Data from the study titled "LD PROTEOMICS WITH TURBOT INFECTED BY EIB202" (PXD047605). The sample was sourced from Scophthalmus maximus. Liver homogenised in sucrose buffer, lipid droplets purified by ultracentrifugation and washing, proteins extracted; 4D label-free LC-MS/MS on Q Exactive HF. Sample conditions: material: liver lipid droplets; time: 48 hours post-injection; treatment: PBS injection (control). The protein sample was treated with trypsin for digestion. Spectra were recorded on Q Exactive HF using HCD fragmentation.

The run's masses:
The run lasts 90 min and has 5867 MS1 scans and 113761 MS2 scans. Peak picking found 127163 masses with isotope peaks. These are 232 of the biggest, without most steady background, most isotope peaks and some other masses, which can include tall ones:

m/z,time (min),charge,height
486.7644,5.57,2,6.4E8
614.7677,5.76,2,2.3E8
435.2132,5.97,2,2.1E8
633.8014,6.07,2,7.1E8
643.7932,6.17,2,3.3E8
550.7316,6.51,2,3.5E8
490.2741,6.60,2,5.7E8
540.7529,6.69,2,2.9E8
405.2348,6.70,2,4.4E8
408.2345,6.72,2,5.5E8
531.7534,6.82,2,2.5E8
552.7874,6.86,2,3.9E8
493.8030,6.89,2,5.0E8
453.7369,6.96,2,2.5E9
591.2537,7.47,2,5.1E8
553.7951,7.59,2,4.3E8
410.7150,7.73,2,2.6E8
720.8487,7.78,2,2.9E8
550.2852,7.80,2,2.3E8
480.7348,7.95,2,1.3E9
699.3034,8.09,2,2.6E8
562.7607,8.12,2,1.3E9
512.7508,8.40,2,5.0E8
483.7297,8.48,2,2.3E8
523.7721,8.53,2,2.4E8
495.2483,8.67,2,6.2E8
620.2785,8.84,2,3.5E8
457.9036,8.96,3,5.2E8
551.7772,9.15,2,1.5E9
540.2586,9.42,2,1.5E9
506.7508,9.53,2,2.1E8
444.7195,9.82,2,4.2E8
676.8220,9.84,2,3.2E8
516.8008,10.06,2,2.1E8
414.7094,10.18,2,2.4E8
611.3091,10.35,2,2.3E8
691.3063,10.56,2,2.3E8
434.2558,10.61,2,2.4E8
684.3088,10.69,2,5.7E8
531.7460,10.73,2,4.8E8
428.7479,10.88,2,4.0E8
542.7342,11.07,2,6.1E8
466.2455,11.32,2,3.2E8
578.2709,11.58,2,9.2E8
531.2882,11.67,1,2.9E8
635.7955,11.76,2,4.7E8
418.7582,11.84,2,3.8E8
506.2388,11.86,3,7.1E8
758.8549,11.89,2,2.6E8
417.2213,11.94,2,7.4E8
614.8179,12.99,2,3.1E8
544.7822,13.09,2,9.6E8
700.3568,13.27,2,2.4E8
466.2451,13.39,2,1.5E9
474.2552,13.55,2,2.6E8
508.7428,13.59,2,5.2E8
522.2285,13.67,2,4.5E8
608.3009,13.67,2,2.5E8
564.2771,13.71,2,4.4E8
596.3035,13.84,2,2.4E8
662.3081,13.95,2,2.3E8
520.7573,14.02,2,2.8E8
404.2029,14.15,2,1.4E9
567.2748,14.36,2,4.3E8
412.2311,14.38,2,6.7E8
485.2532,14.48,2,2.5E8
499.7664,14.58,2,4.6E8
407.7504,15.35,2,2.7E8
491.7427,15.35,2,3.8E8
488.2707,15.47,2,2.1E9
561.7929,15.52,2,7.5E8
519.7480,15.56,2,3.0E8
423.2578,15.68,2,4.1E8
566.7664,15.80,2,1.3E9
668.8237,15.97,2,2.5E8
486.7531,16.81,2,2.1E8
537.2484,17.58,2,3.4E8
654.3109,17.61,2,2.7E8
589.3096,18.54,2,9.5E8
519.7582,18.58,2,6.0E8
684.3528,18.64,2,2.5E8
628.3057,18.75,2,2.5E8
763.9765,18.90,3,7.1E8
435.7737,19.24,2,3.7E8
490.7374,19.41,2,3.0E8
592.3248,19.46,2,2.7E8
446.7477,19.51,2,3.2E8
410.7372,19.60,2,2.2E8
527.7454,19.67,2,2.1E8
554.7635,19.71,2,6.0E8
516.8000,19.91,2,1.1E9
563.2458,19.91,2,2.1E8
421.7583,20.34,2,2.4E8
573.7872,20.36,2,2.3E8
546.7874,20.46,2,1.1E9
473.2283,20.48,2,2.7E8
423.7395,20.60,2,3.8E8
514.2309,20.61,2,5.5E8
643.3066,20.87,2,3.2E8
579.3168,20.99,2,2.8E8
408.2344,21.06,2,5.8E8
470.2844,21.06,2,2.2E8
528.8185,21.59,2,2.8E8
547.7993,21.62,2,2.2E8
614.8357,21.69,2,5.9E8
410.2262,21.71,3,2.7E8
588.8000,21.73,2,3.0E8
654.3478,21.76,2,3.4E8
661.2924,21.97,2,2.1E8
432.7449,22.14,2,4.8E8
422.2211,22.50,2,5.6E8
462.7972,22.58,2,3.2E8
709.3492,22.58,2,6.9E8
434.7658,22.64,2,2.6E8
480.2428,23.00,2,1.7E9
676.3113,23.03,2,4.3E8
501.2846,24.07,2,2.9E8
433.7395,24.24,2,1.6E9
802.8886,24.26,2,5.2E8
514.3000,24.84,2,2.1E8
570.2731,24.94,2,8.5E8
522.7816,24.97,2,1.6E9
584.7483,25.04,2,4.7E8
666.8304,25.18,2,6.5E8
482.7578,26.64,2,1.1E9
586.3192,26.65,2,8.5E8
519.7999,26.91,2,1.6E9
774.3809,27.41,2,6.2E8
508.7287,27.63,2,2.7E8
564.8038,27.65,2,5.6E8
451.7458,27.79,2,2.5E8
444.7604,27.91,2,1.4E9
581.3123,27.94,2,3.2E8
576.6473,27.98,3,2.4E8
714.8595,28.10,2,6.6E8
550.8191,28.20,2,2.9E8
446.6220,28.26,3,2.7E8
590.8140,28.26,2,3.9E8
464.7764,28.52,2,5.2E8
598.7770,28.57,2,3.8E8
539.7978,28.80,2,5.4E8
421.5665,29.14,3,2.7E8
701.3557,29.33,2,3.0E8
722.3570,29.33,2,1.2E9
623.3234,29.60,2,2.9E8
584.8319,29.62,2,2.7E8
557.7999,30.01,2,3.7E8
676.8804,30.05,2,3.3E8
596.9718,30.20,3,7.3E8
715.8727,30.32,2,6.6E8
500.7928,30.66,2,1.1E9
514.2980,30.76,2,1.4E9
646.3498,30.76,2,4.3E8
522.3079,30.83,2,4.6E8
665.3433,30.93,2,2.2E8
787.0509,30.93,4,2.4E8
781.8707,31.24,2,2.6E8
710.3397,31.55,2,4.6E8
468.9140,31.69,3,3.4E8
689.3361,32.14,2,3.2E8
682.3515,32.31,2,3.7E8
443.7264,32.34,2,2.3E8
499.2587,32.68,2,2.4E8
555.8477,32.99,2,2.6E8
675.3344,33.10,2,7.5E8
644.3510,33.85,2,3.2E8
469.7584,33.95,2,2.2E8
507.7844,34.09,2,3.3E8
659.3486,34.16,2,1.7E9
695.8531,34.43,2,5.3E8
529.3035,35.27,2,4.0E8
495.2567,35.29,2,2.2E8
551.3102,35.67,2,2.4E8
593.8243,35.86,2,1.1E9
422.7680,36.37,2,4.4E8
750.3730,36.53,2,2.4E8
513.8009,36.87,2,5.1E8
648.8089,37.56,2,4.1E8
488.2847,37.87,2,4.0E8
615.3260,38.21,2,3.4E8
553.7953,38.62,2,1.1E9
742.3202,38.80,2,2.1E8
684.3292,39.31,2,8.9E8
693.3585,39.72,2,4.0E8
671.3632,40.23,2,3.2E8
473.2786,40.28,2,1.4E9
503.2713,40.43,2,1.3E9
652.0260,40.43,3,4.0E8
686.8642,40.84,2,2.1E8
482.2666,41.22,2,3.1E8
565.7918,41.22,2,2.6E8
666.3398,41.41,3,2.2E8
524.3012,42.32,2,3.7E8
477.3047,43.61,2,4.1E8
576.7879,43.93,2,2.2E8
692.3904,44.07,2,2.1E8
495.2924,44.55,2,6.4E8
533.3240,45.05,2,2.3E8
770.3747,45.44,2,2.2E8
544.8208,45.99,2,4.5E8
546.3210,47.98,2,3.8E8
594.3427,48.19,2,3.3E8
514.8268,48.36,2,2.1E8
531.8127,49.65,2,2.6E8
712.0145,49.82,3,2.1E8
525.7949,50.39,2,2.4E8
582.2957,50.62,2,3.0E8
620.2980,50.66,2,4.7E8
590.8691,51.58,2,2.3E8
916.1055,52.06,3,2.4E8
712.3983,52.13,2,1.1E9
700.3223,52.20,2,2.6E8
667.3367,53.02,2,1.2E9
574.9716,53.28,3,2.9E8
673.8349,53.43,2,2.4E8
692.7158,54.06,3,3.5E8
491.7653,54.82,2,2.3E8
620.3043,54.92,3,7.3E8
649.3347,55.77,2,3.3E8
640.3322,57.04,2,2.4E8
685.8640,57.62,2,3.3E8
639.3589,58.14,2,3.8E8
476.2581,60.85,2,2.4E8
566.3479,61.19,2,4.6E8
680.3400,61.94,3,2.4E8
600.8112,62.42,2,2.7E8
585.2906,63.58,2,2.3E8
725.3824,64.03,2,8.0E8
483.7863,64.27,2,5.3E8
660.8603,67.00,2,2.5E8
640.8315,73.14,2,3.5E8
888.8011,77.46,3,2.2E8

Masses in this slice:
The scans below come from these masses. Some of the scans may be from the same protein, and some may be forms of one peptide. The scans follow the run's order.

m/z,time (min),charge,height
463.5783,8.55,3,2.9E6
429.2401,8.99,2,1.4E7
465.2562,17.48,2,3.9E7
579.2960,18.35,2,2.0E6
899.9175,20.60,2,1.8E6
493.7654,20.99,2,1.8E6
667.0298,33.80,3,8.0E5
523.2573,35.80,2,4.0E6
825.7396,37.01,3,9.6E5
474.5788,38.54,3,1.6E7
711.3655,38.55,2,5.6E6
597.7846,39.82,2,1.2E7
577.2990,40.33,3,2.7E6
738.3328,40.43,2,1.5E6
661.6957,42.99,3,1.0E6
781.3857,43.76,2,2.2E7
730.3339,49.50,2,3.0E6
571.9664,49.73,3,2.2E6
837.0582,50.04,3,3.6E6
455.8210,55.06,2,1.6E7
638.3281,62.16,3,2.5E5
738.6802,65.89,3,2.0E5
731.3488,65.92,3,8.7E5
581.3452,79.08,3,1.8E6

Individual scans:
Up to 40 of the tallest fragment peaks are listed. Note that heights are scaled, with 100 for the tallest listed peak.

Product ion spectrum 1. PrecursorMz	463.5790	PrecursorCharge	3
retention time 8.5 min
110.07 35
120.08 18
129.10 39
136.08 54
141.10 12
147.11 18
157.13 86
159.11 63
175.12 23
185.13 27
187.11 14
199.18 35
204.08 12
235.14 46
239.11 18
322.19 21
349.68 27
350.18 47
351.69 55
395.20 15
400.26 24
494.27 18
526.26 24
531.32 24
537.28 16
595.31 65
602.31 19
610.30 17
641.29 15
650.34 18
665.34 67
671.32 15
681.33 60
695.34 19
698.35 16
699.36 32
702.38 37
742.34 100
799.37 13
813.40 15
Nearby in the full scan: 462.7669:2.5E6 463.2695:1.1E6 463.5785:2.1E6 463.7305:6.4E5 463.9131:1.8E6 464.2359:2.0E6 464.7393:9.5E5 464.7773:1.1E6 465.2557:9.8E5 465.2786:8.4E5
Matched peaks:
147.11,y(1)
395.20,y(3)
494.27,y(4)
595.31,y(5)
187.11,b(2)
610.30,b(6)
681.33,b(7)
129.10,y(1)-H2O
159.11,a(2)
110.07,immonium H
What it could be:
  SVTHANALTVM(ox)TK [very strong]
Source protein: Anion exchange protein (SMAX5B_016078, A0A2U9CRY1)

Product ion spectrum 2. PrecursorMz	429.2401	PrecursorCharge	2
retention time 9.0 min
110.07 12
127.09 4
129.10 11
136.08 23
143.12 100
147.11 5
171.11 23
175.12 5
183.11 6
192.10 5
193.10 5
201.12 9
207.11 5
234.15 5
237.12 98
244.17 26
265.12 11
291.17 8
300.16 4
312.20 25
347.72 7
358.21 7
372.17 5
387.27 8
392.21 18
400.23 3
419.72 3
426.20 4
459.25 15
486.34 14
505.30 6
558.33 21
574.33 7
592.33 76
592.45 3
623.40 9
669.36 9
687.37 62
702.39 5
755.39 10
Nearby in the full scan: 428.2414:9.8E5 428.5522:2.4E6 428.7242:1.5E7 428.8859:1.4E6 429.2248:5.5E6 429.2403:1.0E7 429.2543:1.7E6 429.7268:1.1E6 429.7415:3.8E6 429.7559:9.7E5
Matched peaks:
147.11,y(1)
244.17,y(2)
358.21,y(3)
459.25,y(4)
558.33,y(5)
687.37,y(6)
171.11,b(2)
300.16,b(3)
129.10,y(1)-H2O
669.36,y(6)-H2O
392.21,y(7)-NH3^2+
143.12,a(2)
183.11,internal VT-H2O
201.12,internal VT
What it could be:
  GIEVTNPK [very strong]
Source protein: Anion exchange protein (SMAX5B_016078, A0A2U9CRY1)
Probable co-eluting peptide: TYSLTGSK [z=2] - y(2) 234.15, b(2) 265.12, y(3) 291.17, y(5) 505.30, y(6) 592.33, y(7) 755.39

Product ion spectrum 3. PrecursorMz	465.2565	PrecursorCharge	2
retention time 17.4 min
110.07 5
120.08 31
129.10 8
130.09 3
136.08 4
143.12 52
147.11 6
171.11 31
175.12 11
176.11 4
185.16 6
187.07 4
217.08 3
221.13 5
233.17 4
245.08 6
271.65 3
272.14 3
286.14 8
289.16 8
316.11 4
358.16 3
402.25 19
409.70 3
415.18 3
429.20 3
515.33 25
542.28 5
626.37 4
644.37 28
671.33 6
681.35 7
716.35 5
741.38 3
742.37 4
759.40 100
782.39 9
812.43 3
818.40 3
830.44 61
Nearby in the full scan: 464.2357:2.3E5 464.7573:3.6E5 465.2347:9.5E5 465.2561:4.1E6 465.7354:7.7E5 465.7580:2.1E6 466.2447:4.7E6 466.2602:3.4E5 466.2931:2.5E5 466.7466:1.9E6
Matched peaks:
175.12,y(1)
289.16,y(2)
402.25,y(3)
515.33,y(4)
644.37,y(5)
759.40,y(6)
830.44,y(7)
171.11,b(2)
286.14,b(3)
415.18,b(4)
272.14,y(2)-NH3
626.37,y(5)-H2O
741.38,y(6)-H2O
742.37,y(6)-NH3
812.43,y(7)-H2O
143.12,a(2)
187.07,internal AD
217.08,internal DE-CO
245.08,internal DE
316.11,internal ADE
358.16,internal DEL
429.20,internal ADEL
What it could be:
  VADELLNR [very strong]
Source protein: Anion exchange protein (SMAX5B_016078, A0A2U9CRY1)

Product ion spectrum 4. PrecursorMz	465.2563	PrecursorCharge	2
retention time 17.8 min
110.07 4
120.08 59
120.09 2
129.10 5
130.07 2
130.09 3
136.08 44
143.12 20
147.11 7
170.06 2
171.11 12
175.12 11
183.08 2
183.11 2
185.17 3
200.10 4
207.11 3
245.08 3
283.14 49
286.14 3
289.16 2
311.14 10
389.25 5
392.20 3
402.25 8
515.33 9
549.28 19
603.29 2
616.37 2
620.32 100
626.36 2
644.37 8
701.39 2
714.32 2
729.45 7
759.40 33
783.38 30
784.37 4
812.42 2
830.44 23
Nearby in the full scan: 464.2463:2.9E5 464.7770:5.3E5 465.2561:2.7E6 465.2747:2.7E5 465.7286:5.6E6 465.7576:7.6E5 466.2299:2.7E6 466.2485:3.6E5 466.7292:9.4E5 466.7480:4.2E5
The same precursor as scan 3 and at about the same time. Shared peaks include scan 3's b(3), y(1), y(2), y(3), y(4), y(5), y(6) and y(7).
Matched peaks:
175.12,y(1)
289.16,y(2)
402.25,y(3)
515.33,y(4)
644.37,y(5)
759.40,y(6)
830.44,y(7)
171.11,b(2)
286.14,b(3)
626.36,y(5)-H2O
143.12,a(2)
What it could be:
  VADELLNR [very strong]
Source protein: Anion exchange protein (SMAX5B_016078, A0A2U9CRY1)
Probable co-eluting peptide: FYAC(cam)TLR [z=2] - b(2) 311.14, y(3) 389.25, y(4) 549.28, y(5) 620.32, y(6) 783.38

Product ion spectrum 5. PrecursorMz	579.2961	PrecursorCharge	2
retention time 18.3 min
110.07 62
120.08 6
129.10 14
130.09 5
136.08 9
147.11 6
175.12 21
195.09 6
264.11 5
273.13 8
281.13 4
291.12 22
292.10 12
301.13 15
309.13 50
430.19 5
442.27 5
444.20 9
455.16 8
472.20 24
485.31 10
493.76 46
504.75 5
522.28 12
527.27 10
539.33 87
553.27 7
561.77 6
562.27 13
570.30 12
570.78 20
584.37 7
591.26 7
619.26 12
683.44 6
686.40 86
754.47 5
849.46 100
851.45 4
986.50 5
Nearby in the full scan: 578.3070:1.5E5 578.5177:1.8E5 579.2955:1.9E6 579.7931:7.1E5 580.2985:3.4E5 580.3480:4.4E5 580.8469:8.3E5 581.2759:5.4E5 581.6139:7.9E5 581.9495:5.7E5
Matched peaks:
175.12,y(1)
539.33,y(5)
686.40,y(6)
849.46,y(7)
493.76,y(8)^2+
522.28,y(9)^2+
309.13,b(3)
472.20,b(4)
619.26,b(5)
291.12,b(3)-H2O
292.10,b(3)-NH3
455.16,b(4)-NH3
301.13,b(5)-H2O^2+
281.13,a(3)
444.20,a(4)
570.78,parent-NH3^2+
195.09,internal GH
110.07,immonium H
120.08,immonium F
136.08,immonium Y
What it could be:
  NGHYFPGPIR [very strong]
Source protein: Anion exchange protein (SMAX5B_016078, A0A2U9CRY1)

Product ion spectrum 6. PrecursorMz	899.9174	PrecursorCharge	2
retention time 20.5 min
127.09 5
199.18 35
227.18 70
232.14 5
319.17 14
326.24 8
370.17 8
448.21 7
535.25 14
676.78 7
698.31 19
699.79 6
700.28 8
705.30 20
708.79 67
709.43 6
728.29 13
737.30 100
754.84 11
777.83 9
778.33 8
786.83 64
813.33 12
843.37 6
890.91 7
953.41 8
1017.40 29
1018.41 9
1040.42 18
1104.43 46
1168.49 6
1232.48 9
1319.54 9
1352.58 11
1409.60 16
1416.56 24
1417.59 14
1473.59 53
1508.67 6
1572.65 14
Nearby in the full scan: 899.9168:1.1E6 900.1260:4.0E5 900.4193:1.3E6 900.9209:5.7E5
Matched peaks:
232.14,y(2)
319.17,y(3)
448.21,y(4)
535.25,y(5)
698.31,y(6)
813.33,y(7)
1017.40,y(9)
1104.43,y(10)
1232.48,y(11)
1416.56,y(13)
708.79,y(13)^2+
1473.59,y(14)
737.30,y(14)^2+
1572.65,y(15)
786.83,y(15)^2+
843.37,y(16)^2+
227.18,b(2)
326.24,b(3)
1040.42,y(10)-CH4SO
1168.49,y(11)-CH4SO
1352.58,y(13)-CH4SO
699.79,y(13)-H2O^2+
700.28,y(13)-NH3^2+
1409.60,y(14)-CH4SO
705.30,y(14)-CH4SO^2+
728.29,y(14)-H2O^2+
1508.67,y(15)-CH4SO
754.84,y(15)-CH4SO^2+
777.83,y(15)-H2O^2+
778.33,y(15)-NH3^2+
199.18,a(2)
890.91,parent-H2O^2+
370.17,internal GPSQ
What it could be:
  ILVGPSQSGM(ox)DYSESGR [very strong]
Source protein: Anion exchange protein (SMAX5B_016078, A0A2U9CRY1)

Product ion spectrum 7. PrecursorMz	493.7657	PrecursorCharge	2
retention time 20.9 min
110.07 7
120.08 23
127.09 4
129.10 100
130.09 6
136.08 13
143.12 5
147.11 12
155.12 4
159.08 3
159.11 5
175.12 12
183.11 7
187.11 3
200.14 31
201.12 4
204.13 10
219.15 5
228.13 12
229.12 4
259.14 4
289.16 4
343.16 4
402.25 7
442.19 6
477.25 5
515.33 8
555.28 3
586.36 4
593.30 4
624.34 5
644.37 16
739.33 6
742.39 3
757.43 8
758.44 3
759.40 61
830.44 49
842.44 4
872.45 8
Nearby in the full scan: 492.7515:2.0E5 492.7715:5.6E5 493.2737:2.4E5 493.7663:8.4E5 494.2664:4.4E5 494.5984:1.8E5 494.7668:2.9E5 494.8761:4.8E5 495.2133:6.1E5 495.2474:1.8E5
Relative to scan 3, this peptide measures about 57.02 Da heavier. Recurring here: that scan's y(1), y(2), y(3), y(4), y(5), y(6) and y(7). Shifted by that mass: scan 3's b(2) to 228.13, b(3) to 343.16.
Matched peaks:
175.12,y(1)
289.16,y(2)
402.25,y(3)
515.33,y(4)
644.37,y(5)
759.40,y(6)
830.44,y(7)
228.13,b(2)
343.16,b(3)
129.10,a(1)
200.14,a(2)
What it could be:
  (cam)-VADELLNR [moderate]
Source protein: Anion exchange protein (SMAX5B_016078, A0A2U9CRY1), if the peptide is right

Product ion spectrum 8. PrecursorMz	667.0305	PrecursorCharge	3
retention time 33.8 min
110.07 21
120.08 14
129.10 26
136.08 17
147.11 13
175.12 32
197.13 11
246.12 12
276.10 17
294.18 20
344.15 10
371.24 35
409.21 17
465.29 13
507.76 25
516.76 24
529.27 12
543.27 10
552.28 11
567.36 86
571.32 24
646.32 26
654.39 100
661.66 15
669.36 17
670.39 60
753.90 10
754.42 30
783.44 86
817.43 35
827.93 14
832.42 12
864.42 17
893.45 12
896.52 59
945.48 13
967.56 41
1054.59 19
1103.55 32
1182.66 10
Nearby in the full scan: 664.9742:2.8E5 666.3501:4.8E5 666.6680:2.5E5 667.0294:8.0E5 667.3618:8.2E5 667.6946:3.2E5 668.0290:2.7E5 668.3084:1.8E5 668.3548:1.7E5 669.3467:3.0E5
Matched peaks:
175.12,y(1)
371.24,y(3)
567.36,y(5)
654.39,y(6)
783.44,y(7)
896.52,y(8)
967.56,y(9)
1054.59,y(10)
1182.66,y(11)
571.32,b(5)
670.39,b(6)
817.43,b(7)
409.21,b(7)^2+
945.48,b(8)
516.76,b(9)^2+
1103.55,b(10)
552.28,b(10)^2+
507.76,b(9)-H2O^2+
543.27,b(10)-H2O^2+
197.13,internal PV
276.10,internal M(ox)Q
294.18,internal PVP
What it could be:
  LRDSVVM(ox)QSALESPVPVR [strong]
Source protein: Anion exchange protein (SMAX5B_016078, A0A2U9CRY1)

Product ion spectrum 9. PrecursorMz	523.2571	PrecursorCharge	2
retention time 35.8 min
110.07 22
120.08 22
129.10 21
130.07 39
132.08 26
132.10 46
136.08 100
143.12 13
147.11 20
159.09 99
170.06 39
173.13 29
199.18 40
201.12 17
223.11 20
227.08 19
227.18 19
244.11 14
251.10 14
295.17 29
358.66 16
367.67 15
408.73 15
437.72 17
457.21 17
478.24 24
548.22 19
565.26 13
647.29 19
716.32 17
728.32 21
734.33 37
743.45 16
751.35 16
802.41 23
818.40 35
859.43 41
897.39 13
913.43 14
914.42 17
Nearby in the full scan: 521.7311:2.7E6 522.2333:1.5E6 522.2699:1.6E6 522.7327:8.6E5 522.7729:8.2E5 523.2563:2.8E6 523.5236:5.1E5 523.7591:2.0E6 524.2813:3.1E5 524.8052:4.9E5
Matched peaks:
132.10,y(1)
295.17,y(2)
802.41,y(7)
859.43,y(8)
244.11,b(2)
751.35,b(7)
914.42,b(8)
110.07,immonium H
136.08,immonium Y
159.09,immonium W
What it could be:
  WGPSHVSYL [very strong]
Source protein: Anion exchange protein (SMAX5B_016078, A0A2U9CRY1)

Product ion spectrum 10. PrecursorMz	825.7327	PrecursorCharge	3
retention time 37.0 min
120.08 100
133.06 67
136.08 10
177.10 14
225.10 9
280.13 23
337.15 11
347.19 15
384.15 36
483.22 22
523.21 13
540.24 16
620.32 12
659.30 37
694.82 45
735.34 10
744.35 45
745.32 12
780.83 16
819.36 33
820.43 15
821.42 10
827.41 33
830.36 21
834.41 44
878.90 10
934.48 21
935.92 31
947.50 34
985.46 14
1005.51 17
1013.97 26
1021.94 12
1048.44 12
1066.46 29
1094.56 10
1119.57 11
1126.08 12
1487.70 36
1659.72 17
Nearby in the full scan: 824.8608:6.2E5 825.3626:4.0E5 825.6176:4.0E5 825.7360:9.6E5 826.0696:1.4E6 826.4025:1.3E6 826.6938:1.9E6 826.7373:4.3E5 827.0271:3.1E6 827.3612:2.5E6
Matched peaks:
347.19,y(3)
620.32,y(6)
820.43,y(8)
934.48,y(9)
1005.51,y(10)
1119.57,y(11)
735.34,b(7)
834.41,b(8)
947.50,b(9)
1094.56,b(10)
819.36,b(15)-H2O^2+
120.08,immonium F
What it could be:
  RTM(ox)ATGTVIFDM(ox)NANSLSSVAEK [strong]
Source protein: Anion exchange protein (SMAX5B_016078, A0A2U9CRY1)

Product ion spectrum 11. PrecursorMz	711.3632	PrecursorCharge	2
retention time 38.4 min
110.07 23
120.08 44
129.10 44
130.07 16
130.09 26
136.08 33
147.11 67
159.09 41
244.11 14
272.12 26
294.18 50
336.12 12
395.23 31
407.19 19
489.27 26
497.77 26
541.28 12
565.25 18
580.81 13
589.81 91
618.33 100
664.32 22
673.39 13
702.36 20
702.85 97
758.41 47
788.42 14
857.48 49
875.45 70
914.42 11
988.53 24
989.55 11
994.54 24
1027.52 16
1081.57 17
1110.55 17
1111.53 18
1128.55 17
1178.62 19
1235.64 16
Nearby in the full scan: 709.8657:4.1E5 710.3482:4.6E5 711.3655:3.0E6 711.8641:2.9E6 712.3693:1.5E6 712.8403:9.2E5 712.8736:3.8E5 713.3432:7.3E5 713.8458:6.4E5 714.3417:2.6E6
Compared with scan 9, the neutral mass is about 376.21 Da heavier. Shared peaks include scan 9's b(2) and b(8). Shifted by that mass: that scan's y(7) to 1178.62 (y(10) here), y(8) to 1235.64 (y(11) here).
Matched peaks:
147.11,y(1)
294.18,y(2)
395.23,y(3)
758.41,y(6)
857.48,y(7)
994.54,y(8)
497.77,y(8)^2+
1081.57,y(9)
541.28,y(9)^2+
1178.62,y(10)
589.81,y(10)^2+
1235.64,y(11)
618.33,y(11)^2+
244.11,b(2)
565.25,b(5)
664.32,b(6)
914.42,b(8)
1128.55,b(10)
129.10,y(1)-H2O
130.09,y(1)-NH3
580.81,y(10)-H2O^2+
702.36,parent-H2O^2+
702.85,parent-NH3^2+
110.07,immonium H
120.08,immonium F
136.08,immonium Y
159.09,immonium W
What it could be:
  WGPSHVSYLTFK [very strong]
Source protein: Anion exchange protein (SMAX5B_016078, A0A2U9CRY1)

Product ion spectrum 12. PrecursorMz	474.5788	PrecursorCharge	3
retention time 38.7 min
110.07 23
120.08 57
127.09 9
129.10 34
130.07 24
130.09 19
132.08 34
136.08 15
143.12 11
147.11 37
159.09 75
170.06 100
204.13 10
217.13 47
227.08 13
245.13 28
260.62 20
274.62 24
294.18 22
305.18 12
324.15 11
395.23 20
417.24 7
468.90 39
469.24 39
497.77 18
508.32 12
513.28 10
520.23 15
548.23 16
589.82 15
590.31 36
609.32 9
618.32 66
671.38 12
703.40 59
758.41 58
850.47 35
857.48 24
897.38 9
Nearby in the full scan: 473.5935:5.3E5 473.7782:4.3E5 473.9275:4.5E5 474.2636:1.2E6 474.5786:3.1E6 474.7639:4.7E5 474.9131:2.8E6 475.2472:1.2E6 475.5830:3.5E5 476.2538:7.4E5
Same neutral mass as scan 11, in a different charge state and at about the same time. Recurring here: scan 11's y(1), y(2), y(3), y(6), y(7), y(8)^2+, y(10)^2+ and y(11)^2+.
Matched peaks:
147.11,y(1)
294.18,y(2)
395.23,y(3)
508.32,y(4)
671.38,y(5)
758.41,y(6)
857.48,y(7)
497.77,y(8)^2+
589.82,y(10)^2+
618.32,y(11)^2+
129.10,y(1)-H2O
130.09,y(1)-NH3
609.32,y(11)-H2O^2+
468.90,parent-NH3^3+
110.07,immonium H
120.08,immonium F
136.08,immonium Y
159.09,immonium W
469.24,parent-NH3^3+ isotope
What it could be:
  WGPSHVSYLTFK [very strong]
Source protein: Anion exchange protein (SMAX5B_016078, A0A2U9CRY1)

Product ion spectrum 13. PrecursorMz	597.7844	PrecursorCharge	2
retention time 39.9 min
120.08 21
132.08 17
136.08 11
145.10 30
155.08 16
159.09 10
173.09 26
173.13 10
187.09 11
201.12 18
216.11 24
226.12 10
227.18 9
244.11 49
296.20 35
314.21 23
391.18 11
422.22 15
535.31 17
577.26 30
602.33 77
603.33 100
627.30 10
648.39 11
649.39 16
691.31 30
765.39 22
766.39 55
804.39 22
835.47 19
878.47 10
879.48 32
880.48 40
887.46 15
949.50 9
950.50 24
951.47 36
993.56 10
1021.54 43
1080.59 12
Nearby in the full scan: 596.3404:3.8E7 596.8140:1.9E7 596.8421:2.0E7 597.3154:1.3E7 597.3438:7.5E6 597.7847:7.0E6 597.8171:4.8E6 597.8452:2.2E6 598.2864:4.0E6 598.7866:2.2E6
Matched peaks:
577.26,y(5)
691.31,y(6)
804.39,y(7)
951.47,y(8)
244.11,b(2)
391.18,b(3)
887.46,y(8)-CH4SO
216.11,a(2)
120.08,immonium F
159.09,immonium W
What it could be:
  GWFINPM(ox)GEK [strong]
Source protein: Anion exchange protein (SMAX5B_016078, A0A2U9CRY1)
Probable co-eluting peptide: ATADWLLSSTK [z=2] - b(2) 173.09, y(4) 422.22, y(5) 535.31, y(6) 648.39, y(8) 949.50

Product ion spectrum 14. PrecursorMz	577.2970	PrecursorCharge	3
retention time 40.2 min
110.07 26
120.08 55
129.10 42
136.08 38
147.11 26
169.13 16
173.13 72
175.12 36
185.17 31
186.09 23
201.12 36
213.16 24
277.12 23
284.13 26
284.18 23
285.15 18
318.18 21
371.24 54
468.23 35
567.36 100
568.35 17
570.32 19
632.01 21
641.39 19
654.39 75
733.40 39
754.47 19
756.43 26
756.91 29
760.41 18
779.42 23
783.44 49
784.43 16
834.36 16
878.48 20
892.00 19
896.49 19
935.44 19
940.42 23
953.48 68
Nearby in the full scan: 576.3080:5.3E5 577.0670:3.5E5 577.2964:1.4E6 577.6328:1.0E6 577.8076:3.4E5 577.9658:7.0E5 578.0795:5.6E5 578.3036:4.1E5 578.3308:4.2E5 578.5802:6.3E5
Against scan 8, the neutral mass is about 269.20 Da lighter. Shared peaks include scan 8's y(1), y(3), y(5), y(6) and y(7). Shifted by that mass: that scan's b(10) to 834.36 (b(8) here).
Matched peaks:
175.12,y(1)
371.24,y(3)
567.36,y(5)
284.18,y(5)^2+
654.39,y(6)
783.44,y(7)
834.36,b(8)
284.13,b(3)-H2O
What it could be:
  DSVVM(ox)QSALESPVPVR [strong]
Source protein: Anion exchange protein (SMAX5B_016078, A0A2U9CRY1)

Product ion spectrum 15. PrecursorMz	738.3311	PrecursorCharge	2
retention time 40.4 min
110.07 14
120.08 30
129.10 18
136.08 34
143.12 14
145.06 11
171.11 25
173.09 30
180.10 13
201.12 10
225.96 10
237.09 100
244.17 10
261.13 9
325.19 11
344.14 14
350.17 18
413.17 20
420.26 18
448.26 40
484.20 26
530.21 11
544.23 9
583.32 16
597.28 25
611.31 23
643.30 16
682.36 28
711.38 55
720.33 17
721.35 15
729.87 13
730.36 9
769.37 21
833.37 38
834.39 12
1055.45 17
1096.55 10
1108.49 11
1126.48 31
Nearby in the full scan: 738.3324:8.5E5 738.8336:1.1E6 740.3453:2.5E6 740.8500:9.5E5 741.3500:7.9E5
Matched peaks:
237.09,y(2)
350.17,y(3)
833.37,y(8)
171.11,b(2)
643.30,b(6)
1055.45,b(10)
1126.48,b(11)
173.09,y(2)-CH4SO
769.37,y(8)-CH4SO
1108.49,b(11)-H2O
143.12,a(2)
344.14,internal LDD
413.17,internal EPGE
484.20,internal PGEEA
597.28,internal PGEEAL
What it could be:
  VALDDEPGEEALM(ox)A [strong]
Source protein: Anion exchange protein (SMAX5B_016078, A0A2U9CRY1)

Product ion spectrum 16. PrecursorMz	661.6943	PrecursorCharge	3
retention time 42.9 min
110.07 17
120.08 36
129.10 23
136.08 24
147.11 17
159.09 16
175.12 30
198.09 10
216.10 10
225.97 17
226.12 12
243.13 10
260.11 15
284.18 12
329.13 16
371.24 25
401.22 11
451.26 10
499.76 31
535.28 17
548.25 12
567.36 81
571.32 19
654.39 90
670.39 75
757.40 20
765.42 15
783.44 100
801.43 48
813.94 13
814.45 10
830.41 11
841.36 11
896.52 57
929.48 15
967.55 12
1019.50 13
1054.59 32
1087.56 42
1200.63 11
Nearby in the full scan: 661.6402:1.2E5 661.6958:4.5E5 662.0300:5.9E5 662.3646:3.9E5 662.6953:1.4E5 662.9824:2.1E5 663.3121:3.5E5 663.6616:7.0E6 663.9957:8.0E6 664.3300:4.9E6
Against scan 8, this peptide measures about 16.01 Da lighter. Recurring here: scan 8's y(1), y(3), y(5), y(6), y(7), y(8), y(9) and y(10). Moved by the same mass, divided by the ion's charge: that scan's b(7) to 801.43, b(7)^2+ to 401.22, b(8) to 929.48, b(10) to 1087.56.
Matched peaks:
175.12,y(1)
371.24,y(3)
567.36,y(5)
284.18,y(5)^2+
654.39,y(6)
783.44,y(7)
896.52,y(8)
967.55,y(9)
1054.59,y(10)
571.32,b(5)
670.39,b(6)
801.43,b(7)
401.22,b(7)^2+
929.48,b(8)
1087.56,b(10)
1200.63,b(11)
765.42,y(7)-H2O
499.76,b(9)-H2O^2+
535.28,b(10)-H2O^2+
198.09,internal QS-H2O
216.10,internal QS
243.13,internal LE
260.11,internal MQ
What it could be:
  LRDSVVMQSALESPVPVR [very strong]
Source protein: Anion exchange protein (SMAX5B_016078, A0A2U9CRY1)

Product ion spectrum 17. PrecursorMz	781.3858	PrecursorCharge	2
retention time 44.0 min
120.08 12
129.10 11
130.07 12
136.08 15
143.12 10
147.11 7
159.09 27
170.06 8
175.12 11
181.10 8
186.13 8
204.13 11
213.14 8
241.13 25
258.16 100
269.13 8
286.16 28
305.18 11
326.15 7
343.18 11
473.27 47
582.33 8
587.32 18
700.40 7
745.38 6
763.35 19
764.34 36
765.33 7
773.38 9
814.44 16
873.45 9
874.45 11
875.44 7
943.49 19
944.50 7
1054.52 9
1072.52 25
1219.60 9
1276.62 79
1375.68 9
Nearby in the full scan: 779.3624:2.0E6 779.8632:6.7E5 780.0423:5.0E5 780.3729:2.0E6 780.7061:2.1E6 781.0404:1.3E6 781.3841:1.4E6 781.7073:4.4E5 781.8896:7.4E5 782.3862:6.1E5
Matched peaks:
147.11,y(1)
204.13,y(2)
305.18,y(3)
473.27,y(5)
587.32,y(6)
700.40,y(7)
814.44,y(8)
943.49,y(9)
1072.52,y(10)
1219.60,y(11)
1276.62,y(12)
1375.68,y(13)
286.16,b(2)
343.18,b(3)
129.10,y(1)-H2O
1054.52,y(10)-H2O
258.16,a(2)
120.08,immonium F
159.09,immonium W
What it could be:
  WVGFEENLNPATGK [very strong]
Source protein: Anion exchange protein (SMAX5B_016078, A0A2U9CRY1)

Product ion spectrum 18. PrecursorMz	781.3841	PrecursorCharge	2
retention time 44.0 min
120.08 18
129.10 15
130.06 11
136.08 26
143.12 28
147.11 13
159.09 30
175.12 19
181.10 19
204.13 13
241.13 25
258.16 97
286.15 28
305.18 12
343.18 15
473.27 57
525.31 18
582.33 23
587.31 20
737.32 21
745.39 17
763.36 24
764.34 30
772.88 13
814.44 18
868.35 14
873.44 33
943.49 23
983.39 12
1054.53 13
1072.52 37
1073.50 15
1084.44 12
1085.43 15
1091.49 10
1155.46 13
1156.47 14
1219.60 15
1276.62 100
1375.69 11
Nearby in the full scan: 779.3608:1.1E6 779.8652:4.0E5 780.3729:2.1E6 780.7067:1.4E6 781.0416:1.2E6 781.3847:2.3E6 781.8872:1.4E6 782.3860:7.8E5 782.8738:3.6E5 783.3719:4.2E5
Same precursor as scan 17 and at about the same time. Shared peaks include scan 17's y(5), y(6), y(8), y(9), y(10), y(11), y(12) and y(13).
Matched peaks:
147.11,y(1)
204.13,y(2)
305.18,y(3)
473.27,y(5)
587.31,y(6)
814.44,y(8)
943.49,y(9)
1072.52,y(10)
1219.60,y(11)
1276.62,y(12)
1375.69,y(13)
286.15,b(2)
343.18,b(3)
129.10,y(1)-H2O
258.16,a(2)
772.88,parent-NH3^2+
120.08,immonium F
159.09,immonium W
What it could be:
  WVGFEENLNPATGK [very strong]
Source protein: Anion exchange protein (SMAX5B_016078, A0A2U9CRY1)

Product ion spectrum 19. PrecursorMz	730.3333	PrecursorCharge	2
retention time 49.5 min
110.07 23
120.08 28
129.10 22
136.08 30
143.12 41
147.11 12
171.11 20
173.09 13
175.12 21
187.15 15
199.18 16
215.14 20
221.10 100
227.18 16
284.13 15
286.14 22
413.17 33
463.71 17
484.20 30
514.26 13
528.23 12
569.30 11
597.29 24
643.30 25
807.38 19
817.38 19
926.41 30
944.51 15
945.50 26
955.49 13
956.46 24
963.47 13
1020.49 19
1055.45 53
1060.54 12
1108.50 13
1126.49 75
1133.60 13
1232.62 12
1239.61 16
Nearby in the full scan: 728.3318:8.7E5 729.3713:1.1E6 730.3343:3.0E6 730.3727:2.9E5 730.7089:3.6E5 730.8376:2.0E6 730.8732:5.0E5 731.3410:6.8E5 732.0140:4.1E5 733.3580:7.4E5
Relative to scan 15, this peptide measures about 16.00 Da lighter. Recurring here: scan 15's b(2), b(6), b(10) and b(11). Shifted by that mass: scan 15's y(2) to 221.10, y(8) to 817.38.
Matched peaks:
221.10,y(2)
817.38,y(8)
171.11,b(2)
514.26,b(5)
643.30,b(6)
926.41,b(9)
1055.45,b(10)
1126.49,b(11)
143.12,a(2)
284.13,internal EPG
413.17,internal EPGE
484.20,internal PGEEA
597.29,internal PGEEAL
What it could be:
  VALDDEPGEEALMA [very strong]
Source protein: Anion exchange protein (SMAX5B_016078, A0A2U9CRY1)

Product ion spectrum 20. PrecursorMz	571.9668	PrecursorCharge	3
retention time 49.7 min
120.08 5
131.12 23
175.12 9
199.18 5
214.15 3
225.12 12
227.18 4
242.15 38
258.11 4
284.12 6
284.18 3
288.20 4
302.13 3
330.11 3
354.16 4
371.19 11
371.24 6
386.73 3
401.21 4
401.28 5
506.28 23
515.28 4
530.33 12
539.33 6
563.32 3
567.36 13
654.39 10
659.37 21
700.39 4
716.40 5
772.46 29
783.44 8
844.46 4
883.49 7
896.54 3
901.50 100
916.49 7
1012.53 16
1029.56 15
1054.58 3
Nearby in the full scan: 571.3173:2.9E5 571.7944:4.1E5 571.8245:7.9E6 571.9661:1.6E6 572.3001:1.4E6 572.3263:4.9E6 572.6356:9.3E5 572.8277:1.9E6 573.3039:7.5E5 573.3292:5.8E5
Against scan 14, the neutral mass is about 15.99 Da lighter. Recurring here: scan 14's y(1), y(3), y(5), y(5)^2+, y(6) and y(7).
Matched peaks:
175.12,y(1)
371.24,y(3)
567.36,y(5)
284.18,y(5)^2+
654.39,y(6)
783.44,y(7)
1054.58,y(10)
302.13,b(3)
401.21,b(4)
284.12,b(3)-H2O
What it could be:
  DSVVMQSALESPVPVR [very strong]
Source protein: Anion exchange protein (SMAX5B_016078, A0A2U9CRY1)
Probable co-eluting peptide: IQELEELLR [z=2] - b(2) 242.15, y(2) 288.20, b(3) 371.19, y(3) 401.28, y(4) 530.33, y(5) 659.37, y(6) 772.46, y(7) 901.50, y(8) 1029.56

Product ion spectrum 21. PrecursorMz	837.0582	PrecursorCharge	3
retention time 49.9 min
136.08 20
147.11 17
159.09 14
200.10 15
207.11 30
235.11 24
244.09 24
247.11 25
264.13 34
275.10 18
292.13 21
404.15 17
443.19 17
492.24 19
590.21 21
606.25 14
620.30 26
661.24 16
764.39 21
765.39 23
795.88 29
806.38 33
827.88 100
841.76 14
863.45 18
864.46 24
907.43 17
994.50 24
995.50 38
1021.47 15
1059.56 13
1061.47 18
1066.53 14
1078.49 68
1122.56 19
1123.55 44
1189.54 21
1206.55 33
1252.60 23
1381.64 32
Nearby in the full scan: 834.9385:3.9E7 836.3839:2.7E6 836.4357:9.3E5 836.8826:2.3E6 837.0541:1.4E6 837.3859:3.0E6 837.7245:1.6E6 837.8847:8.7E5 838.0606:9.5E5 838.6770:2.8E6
Matched peaks:
492.24,y(4)
620.30,y(5)
806.38,y(6)
907.43,y(7)
1021.47,y(8)
1078.49,y(9)
1206.55,y(10)
244.09,b(3)
443.19,b(5)
606.25,b(6)
136.08,immonium Y
159.09,immonium W
What it could be:
  GDAQAYVELNELQGNTWQETSR [very strong]
Source protein: Anion exchange protein (SMAX5B_016078, A0A2U9CRY1)
Probable co-eluting peptide: QYEEGAMVDM(ox)LLEK [z=2] - y(1) 147.11, b(2) 292.13, y(6) 764.39, y(7) 863.45, y(8) 994.50, y(10) 1122.56

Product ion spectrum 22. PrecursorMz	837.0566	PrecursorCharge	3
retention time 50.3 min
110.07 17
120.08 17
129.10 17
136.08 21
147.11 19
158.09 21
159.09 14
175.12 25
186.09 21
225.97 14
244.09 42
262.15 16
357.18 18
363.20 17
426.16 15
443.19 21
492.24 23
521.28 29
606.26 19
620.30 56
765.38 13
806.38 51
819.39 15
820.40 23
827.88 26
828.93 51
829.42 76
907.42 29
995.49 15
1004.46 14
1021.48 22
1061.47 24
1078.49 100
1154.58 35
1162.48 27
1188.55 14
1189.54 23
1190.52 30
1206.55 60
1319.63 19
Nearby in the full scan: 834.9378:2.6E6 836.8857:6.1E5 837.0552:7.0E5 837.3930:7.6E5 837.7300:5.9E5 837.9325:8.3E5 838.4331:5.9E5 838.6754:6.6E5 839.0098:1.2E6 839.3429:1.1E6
The same precursor as scan 21 and at about the same time. Shared peaks include that scan's b(6), y(4), y(5), y(6), y(7), y(8), y(9) and y(10).
Matched peaks:
175.12,y(1)
262.15,y(2)
363.20,y(3)
492.24,y(4)
620.30,y(5)
806.38,y(6)
907.42,y(7)
1021.48,y(8)
1078.49,y(9)
1206.55,y(10)
1319.63,y(11)
244.09,b(3)
443.19,b(5)
606.26,b(6)
1061.47,b(10)
1190.52,b(11)
158.09,y(1)-NH3
1004.46,y(8)-NH3
1188.55,y(10)-H2O
1189.54,y(10)-NH3
426.16,b(5)-NH3
186.09,internal QG
357.18,internal ELN
136.08,immonium Y
159.09,immonium W
What it could be:
  GDAQAYVELNELQGNTWQETSR [very strong]
Source protein: Anion exchange protein (SMAX5B_016078, A0A2U9CRY1)

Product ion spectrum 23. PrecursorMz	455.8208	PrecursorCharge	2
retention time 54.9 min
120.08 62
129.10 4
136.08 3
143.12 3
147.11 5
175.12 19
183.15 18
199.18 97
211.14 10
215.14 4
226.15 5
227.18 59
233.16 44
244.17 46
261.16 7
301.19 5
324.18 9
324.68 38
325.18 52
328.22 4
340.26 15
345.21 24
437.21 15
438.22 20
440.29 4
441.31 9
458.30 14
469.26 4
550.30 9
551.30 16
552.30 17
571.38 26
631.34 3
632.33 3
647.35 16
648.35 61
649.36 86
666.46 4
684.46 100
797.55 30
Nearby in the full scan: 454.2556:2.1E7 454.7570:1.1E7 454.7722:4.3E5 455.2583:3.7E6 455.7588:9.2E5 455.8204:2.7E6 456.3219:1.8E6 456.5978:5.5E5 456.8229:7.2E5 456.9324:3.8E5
Matched peaks:
147.11,y(1)
244.17,y(2)
345.21,y(3)
458.30,y(4)
571.38,y(5)
684.46,y(6)
797.55,y(7)
227.18,b(2)
340.26,b(3)
129.10,y(1)-H2O
226.15,y(2)-H2O
440.29,y(4)-H2O
666.46,y(6)-H2O
199.18,a(2)
215.14,internal IT
328.22,internal LIT
441.31,internal LLIT
What it could be:
  ILLLITPK [very strong]
Source protein: Anion exchange protein (SMAX5B_016078, A0A2U9CRY1)

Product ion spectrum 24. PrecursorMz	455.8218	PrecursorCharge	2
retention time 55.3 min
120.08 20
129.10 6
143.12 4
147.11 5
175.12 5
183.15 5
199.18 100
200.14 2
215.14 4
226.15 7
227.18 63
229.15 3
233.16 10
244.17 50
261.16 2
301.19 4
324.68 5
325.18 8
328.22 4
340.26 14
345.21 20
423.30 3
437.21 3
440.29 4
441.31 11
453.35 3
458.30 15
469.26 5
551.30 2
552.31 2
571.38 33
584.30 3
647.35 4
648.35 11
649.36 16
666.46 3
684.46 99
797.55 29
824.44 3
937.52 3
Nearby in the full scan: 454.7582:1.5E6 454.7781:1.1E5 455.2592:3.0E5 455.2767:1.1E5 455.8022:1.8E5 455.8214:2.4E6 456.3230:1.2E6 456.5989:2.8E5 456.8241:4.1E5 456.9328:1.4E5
The same precursor as scan 23 and at about the same time. Shared peaks include that scan's b(3), y(1), y(2), y(3), y(4), y(5), y(6) and y(7).
Matched peaks:
147.11,y(1)
244.17,y(2)
345.21,y(3)
458.30,y(4)
571.38,y(5)
684.46,y(6)
797.55,y(7)
227.18,b(2)
340.26,b(3)
453.35,b(4)
129.10,y(1)-H2O
226.15,y(2)-H2O
440.29,y(4)-H2O
666.46,y(6)-H2O
199.18,a(2)
215.14,internal IT
328.22,internal LIT
441.31,internal LLIT
What it could be:
  ILLLITPK [very strong]
Source protein: Anion exchange protein (SMAX5B_016078, A0A2U9CRY1)

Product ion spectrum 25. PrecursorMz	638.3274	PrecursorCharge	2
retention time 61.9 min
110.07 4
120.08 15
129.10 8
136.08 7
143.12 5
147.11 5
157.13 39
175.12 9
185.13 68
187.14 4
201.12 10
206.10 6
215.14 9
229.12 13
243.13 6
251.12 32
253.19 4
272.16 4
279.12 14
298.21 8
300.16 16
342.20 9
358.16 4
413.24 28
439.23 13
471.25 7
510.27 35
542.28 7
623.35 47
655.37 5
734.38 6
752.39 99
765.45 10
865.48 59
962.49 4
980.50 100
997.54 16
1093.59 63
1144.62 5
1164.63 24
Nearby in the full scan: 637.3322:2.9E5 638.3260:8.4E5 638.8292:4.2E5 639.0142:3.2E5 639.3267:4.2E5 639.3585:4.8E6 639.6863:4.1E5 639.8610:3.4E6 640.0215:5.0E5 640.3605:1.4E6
Matched peaks:
147.11,y(1)
765.45,y(7)
997.54,y(9)
1144.62,y(10)
279.12,b(2)
129.10,y(1)-H2O
980.50,y(9)-NH3
251.12,a(2)
272.16,internal GTL
120.08,immonium F
What it could be:
  MFMTGTLFTVK [moderate]
Source protein: Anion exchange protein (SMAX5B_016078, A0A2U9CRY1), if the peptide is right

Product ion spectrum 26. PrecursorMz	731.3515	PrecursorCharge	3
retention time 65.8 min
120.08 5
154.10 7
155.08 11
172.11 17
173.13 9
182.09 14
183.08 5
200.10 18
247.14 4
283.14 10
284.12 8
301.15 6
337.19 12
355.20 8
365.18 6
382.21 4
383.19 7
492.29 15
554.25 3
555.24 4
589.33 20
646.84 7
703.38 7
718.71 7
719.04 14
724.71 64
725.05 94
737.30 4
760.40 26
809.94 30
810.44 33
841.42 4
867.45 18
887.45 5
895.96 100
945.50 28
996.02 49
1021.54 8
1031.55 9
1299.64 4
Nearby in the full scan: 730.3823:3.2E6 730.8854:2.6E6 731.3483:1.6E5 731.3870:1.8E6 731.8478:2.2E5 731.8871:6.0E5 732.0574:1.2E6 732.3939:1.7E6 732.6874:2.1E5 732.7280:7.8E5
Matched peaks:
737.30,y(14)^2+
247.14,b(2)
120.08,immonium F
What it could be:
  FVFILVGPSQSGM(ox)DYSESGR [weak]
Source protein: Anion exchange protein (SMAX5B_016078, A0A2U9CRY1), if the peptide is right

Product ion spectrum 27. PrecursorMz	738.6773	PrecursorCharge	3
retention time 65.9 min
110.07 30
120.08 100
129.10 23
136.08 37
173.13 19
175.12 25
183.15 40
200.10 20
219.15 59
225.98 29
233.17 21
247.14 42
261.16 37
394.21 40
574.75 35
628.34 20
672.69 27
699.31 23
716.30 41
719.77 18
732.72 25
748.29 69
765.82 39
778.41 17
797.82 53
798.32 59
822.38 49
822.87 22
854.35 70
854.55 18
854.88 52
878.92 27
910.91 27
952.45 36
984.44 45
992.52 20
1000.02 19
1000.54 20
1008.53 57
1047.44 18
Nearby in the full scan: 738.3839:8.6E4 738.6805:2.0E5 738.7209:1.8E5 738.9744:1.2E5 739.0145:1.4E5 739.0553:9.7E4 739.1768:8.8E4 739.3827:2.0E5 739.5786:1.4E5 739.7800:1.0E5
Matched peaks:
175.12,y(1)
719.77,y(13)^2+
748.29,y(14)^2+
797.82,y(15)^2+
910.91,y(17)^2+
984.44,y(18)^2+
247.14,b(2)
394.21,b(3)
716.30,y(14)-CH4SO^2+
765.82,y(15)-CH4SO^2+
952.45,y(18)-CH4SO^2+
219.15,a(2)
120.08,immonium F
136.08,immonium Y
What it could be:
  FVFILVGPSQSGM(ox)DYSESGR + a sodium ion in place of a proton (+21.982 Da) (site open) [weak]
Source protein: Anion exchange protein (SMAX5B_016078, A0A2U9CRY1), if the peptide is right

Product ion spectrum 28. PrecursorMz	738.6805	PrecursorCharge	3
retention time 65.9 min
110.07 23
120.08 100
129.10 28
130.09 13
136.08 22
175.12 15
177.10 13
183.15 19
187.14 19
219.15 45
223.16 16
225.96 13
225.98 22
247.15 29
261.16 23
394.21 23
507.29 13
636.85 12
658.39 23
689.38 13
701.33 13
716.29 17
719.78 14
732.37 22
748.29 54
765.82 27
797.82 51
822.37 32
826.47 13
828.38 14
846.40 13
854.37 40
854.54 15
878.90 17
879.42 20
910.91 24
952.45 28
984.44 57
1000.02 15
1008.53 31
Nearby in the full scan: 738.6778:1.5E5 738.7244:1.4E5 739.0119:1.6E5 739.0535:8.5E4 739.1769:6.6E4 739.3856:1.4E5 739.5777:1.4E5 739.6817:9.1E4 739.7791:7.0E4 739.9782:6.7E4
Matched peaks:
175.12,y(1)
719.78,y(13)^2+
748.29,y(14)^2+
797.82,y(15)^2+
854.37,y(16)^2+
910.91,y(17)^2+
984.44,y(18)^2+
247.15,b(2)
394.21,b(3)
507.29,b(4)
716.29,y(14)-CH4SO^2+
765.82,y(15)-CH4SO^2+
822.37,y(16)-CH4SO^2+
952.45,y(18)-CH4SO^2+
219.15,a(2)
261.16,internal FI
120.08,immonium F
136.08,immonium Y
What it could be:
  FVFILVGPSQSGM(ox)DYSESGR with a sodium ion in place of a proton (+21.982 Da) (unlocalised) [weak]
Source protein: Anion exchange protein (SMAX5B_016078, A0A2U9CRY1), if the peptide is right

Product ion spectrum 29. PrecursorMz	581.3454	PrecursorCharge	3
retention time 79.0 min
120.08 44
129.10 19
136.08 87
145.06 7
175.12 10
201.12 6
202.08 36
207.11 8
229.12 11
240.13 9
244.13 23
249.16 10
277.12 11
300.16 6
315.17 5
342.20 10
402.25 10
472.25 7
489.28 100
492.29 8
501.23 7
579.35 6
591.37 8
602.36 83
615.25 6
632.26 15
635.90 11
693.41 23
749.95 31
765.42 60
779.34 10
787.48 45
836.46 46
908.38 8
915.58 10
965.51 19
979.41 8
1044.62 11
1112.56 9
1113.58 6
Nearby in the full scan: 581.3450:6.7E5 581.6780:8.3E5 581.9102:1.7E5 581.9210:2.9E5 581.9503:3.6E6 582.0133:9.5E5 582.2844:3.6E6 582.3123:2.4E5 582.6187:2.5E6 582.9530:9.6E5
Matched peaks:
175.12,y(1)
492.29,y(4)
787.48,y(7)
915.58,y(8)
1044.62,y(9)
579.35,y(10)^2+
635.90,y(11)^2+
693.41,y(12)^2+
749.95,y(13)^2+
145.06,b(2)
244.13,b(3)
342.20,internal LDL
120.08,immonium F
What it could be:
  SGVLDLLEKPVVAFVR [very strong]
Source protein: Anion exchange protein (SMAX5B_016078, A0A2U9CRY1)

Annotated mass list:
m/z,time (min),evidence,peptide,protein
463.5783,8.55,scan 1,SVTHANALTVM(ox)TK,Anion exchange protein (A0A2U9CRY1)
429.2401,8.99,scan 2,GIEVTNPK,Anion exchange protein (A0A2U9CRY1)
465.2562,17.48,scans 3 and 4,VADELLNR,Anion exchange protein (A0A2U9CRY1)
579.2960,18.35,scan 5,NGHYFPGPIR,Anion exchange protein (A0A2U9CRY1)
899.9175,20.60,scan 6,ILVGPSQSGM(ox)DYSESGR,Anion exchange protein (A0A2U9CRY1)
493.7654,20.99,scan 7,(cam)-VADELLNR (uncertain),"Anion exchange protein (A0A2U9CRY1), if the peptide is right"
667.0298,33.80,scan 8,LRDSVVM(ox)QSALESPVPVR,Anion exchange protein (A0A2U9CRY1)
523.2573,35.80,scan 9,WGPSHVSYL,Anion exchange protein (A0A2U9CRY1)
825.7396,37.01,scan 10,RTM(ox)ATGTVIFDM(ox)NANSLSSVAEK,Anion exchange protein (A0A2U9CRY1)
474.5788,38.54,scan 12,WGPSHVSYLTFK,Anion exchange protein (A0A2U9CRY1)
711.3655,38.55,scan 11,WGPSHVSYLTFK,Anion exchange protein (A0A2U9CRY1)
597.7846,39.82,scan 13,GWFINPM(ox)GEK,Anion exchange protein (A0A2U9CRY1)
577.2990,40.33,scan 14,DSVVM(ox)QSALESPVPVR,Anion exchange protein (A0A2U9CRY1)
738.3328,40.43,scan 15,VALDDEPGEEALM(ox)A,Anion exchange protein (A0A2U9CRY1)
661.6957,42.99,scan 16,LRDSVVMQSALESPVPVR,Anion exchange protein (A0A2U9CRY1)
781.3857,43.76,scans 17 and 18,WVGFEENLNPATGK,Anion exchange protein (A0A2U9CRY1)
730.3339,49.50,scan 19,VALDDEPGEEALMA,Anion exchange protein (A0A2U9CRY1)
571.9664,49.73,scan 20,DSVVMQSALESPVPVR,Anion exchange protein (A0A2U9CRY1)
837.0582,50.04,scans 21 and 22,GDAQAYVELNELQGNTWQETSR,Anion exchange protein (A0A2U9CRY1)
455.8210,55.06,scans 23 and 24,ILLLITPK,Anion exchange protein (A0A2U9CRY1)
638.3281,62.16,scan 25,MFMTGTLFTVK (uncertain),"Anion exchange protein (A0A2U9CRY1), if the peptide is right"
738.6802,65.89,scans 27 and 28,FVFILVGPSQSGM(ox)DYSESGR with a sodium ion in place of a proton (+21.982 Da) (unlocalised) (only a guess),"Anion exchange protein (A0A2U9CRY1), if the peptide is right"
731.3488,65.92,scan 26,FVFILVGPSQSGM(ox)DYSESGR (uncertain),"Anion exchange protein (A0A2U9CRY1), if the peptide is right"
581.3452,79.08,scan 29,SGVLDLLEKPVVAFVR,Anion exchange protein (A0A2U9CRY1)

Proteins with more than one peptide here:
- Scans 1, 2, 3, 4, 5, 6, 8, 9, 10, 11, 12, 13, 14, 15, 16, 17, 18, 19, 20, 21, 22, 23, 24 and 29: 16 peptides of Anion exchange protein (SMAX5B_016078, A0A2U9CRY1). These scans cover residues 188-235, 242-272, 329-362, 366-382, 718-727, 762-769, 772-781, 856-868, 930-937 and 1014-1027 of its 1027 residues. Scans 7, 25, 26, 27 and 28 may belong here too.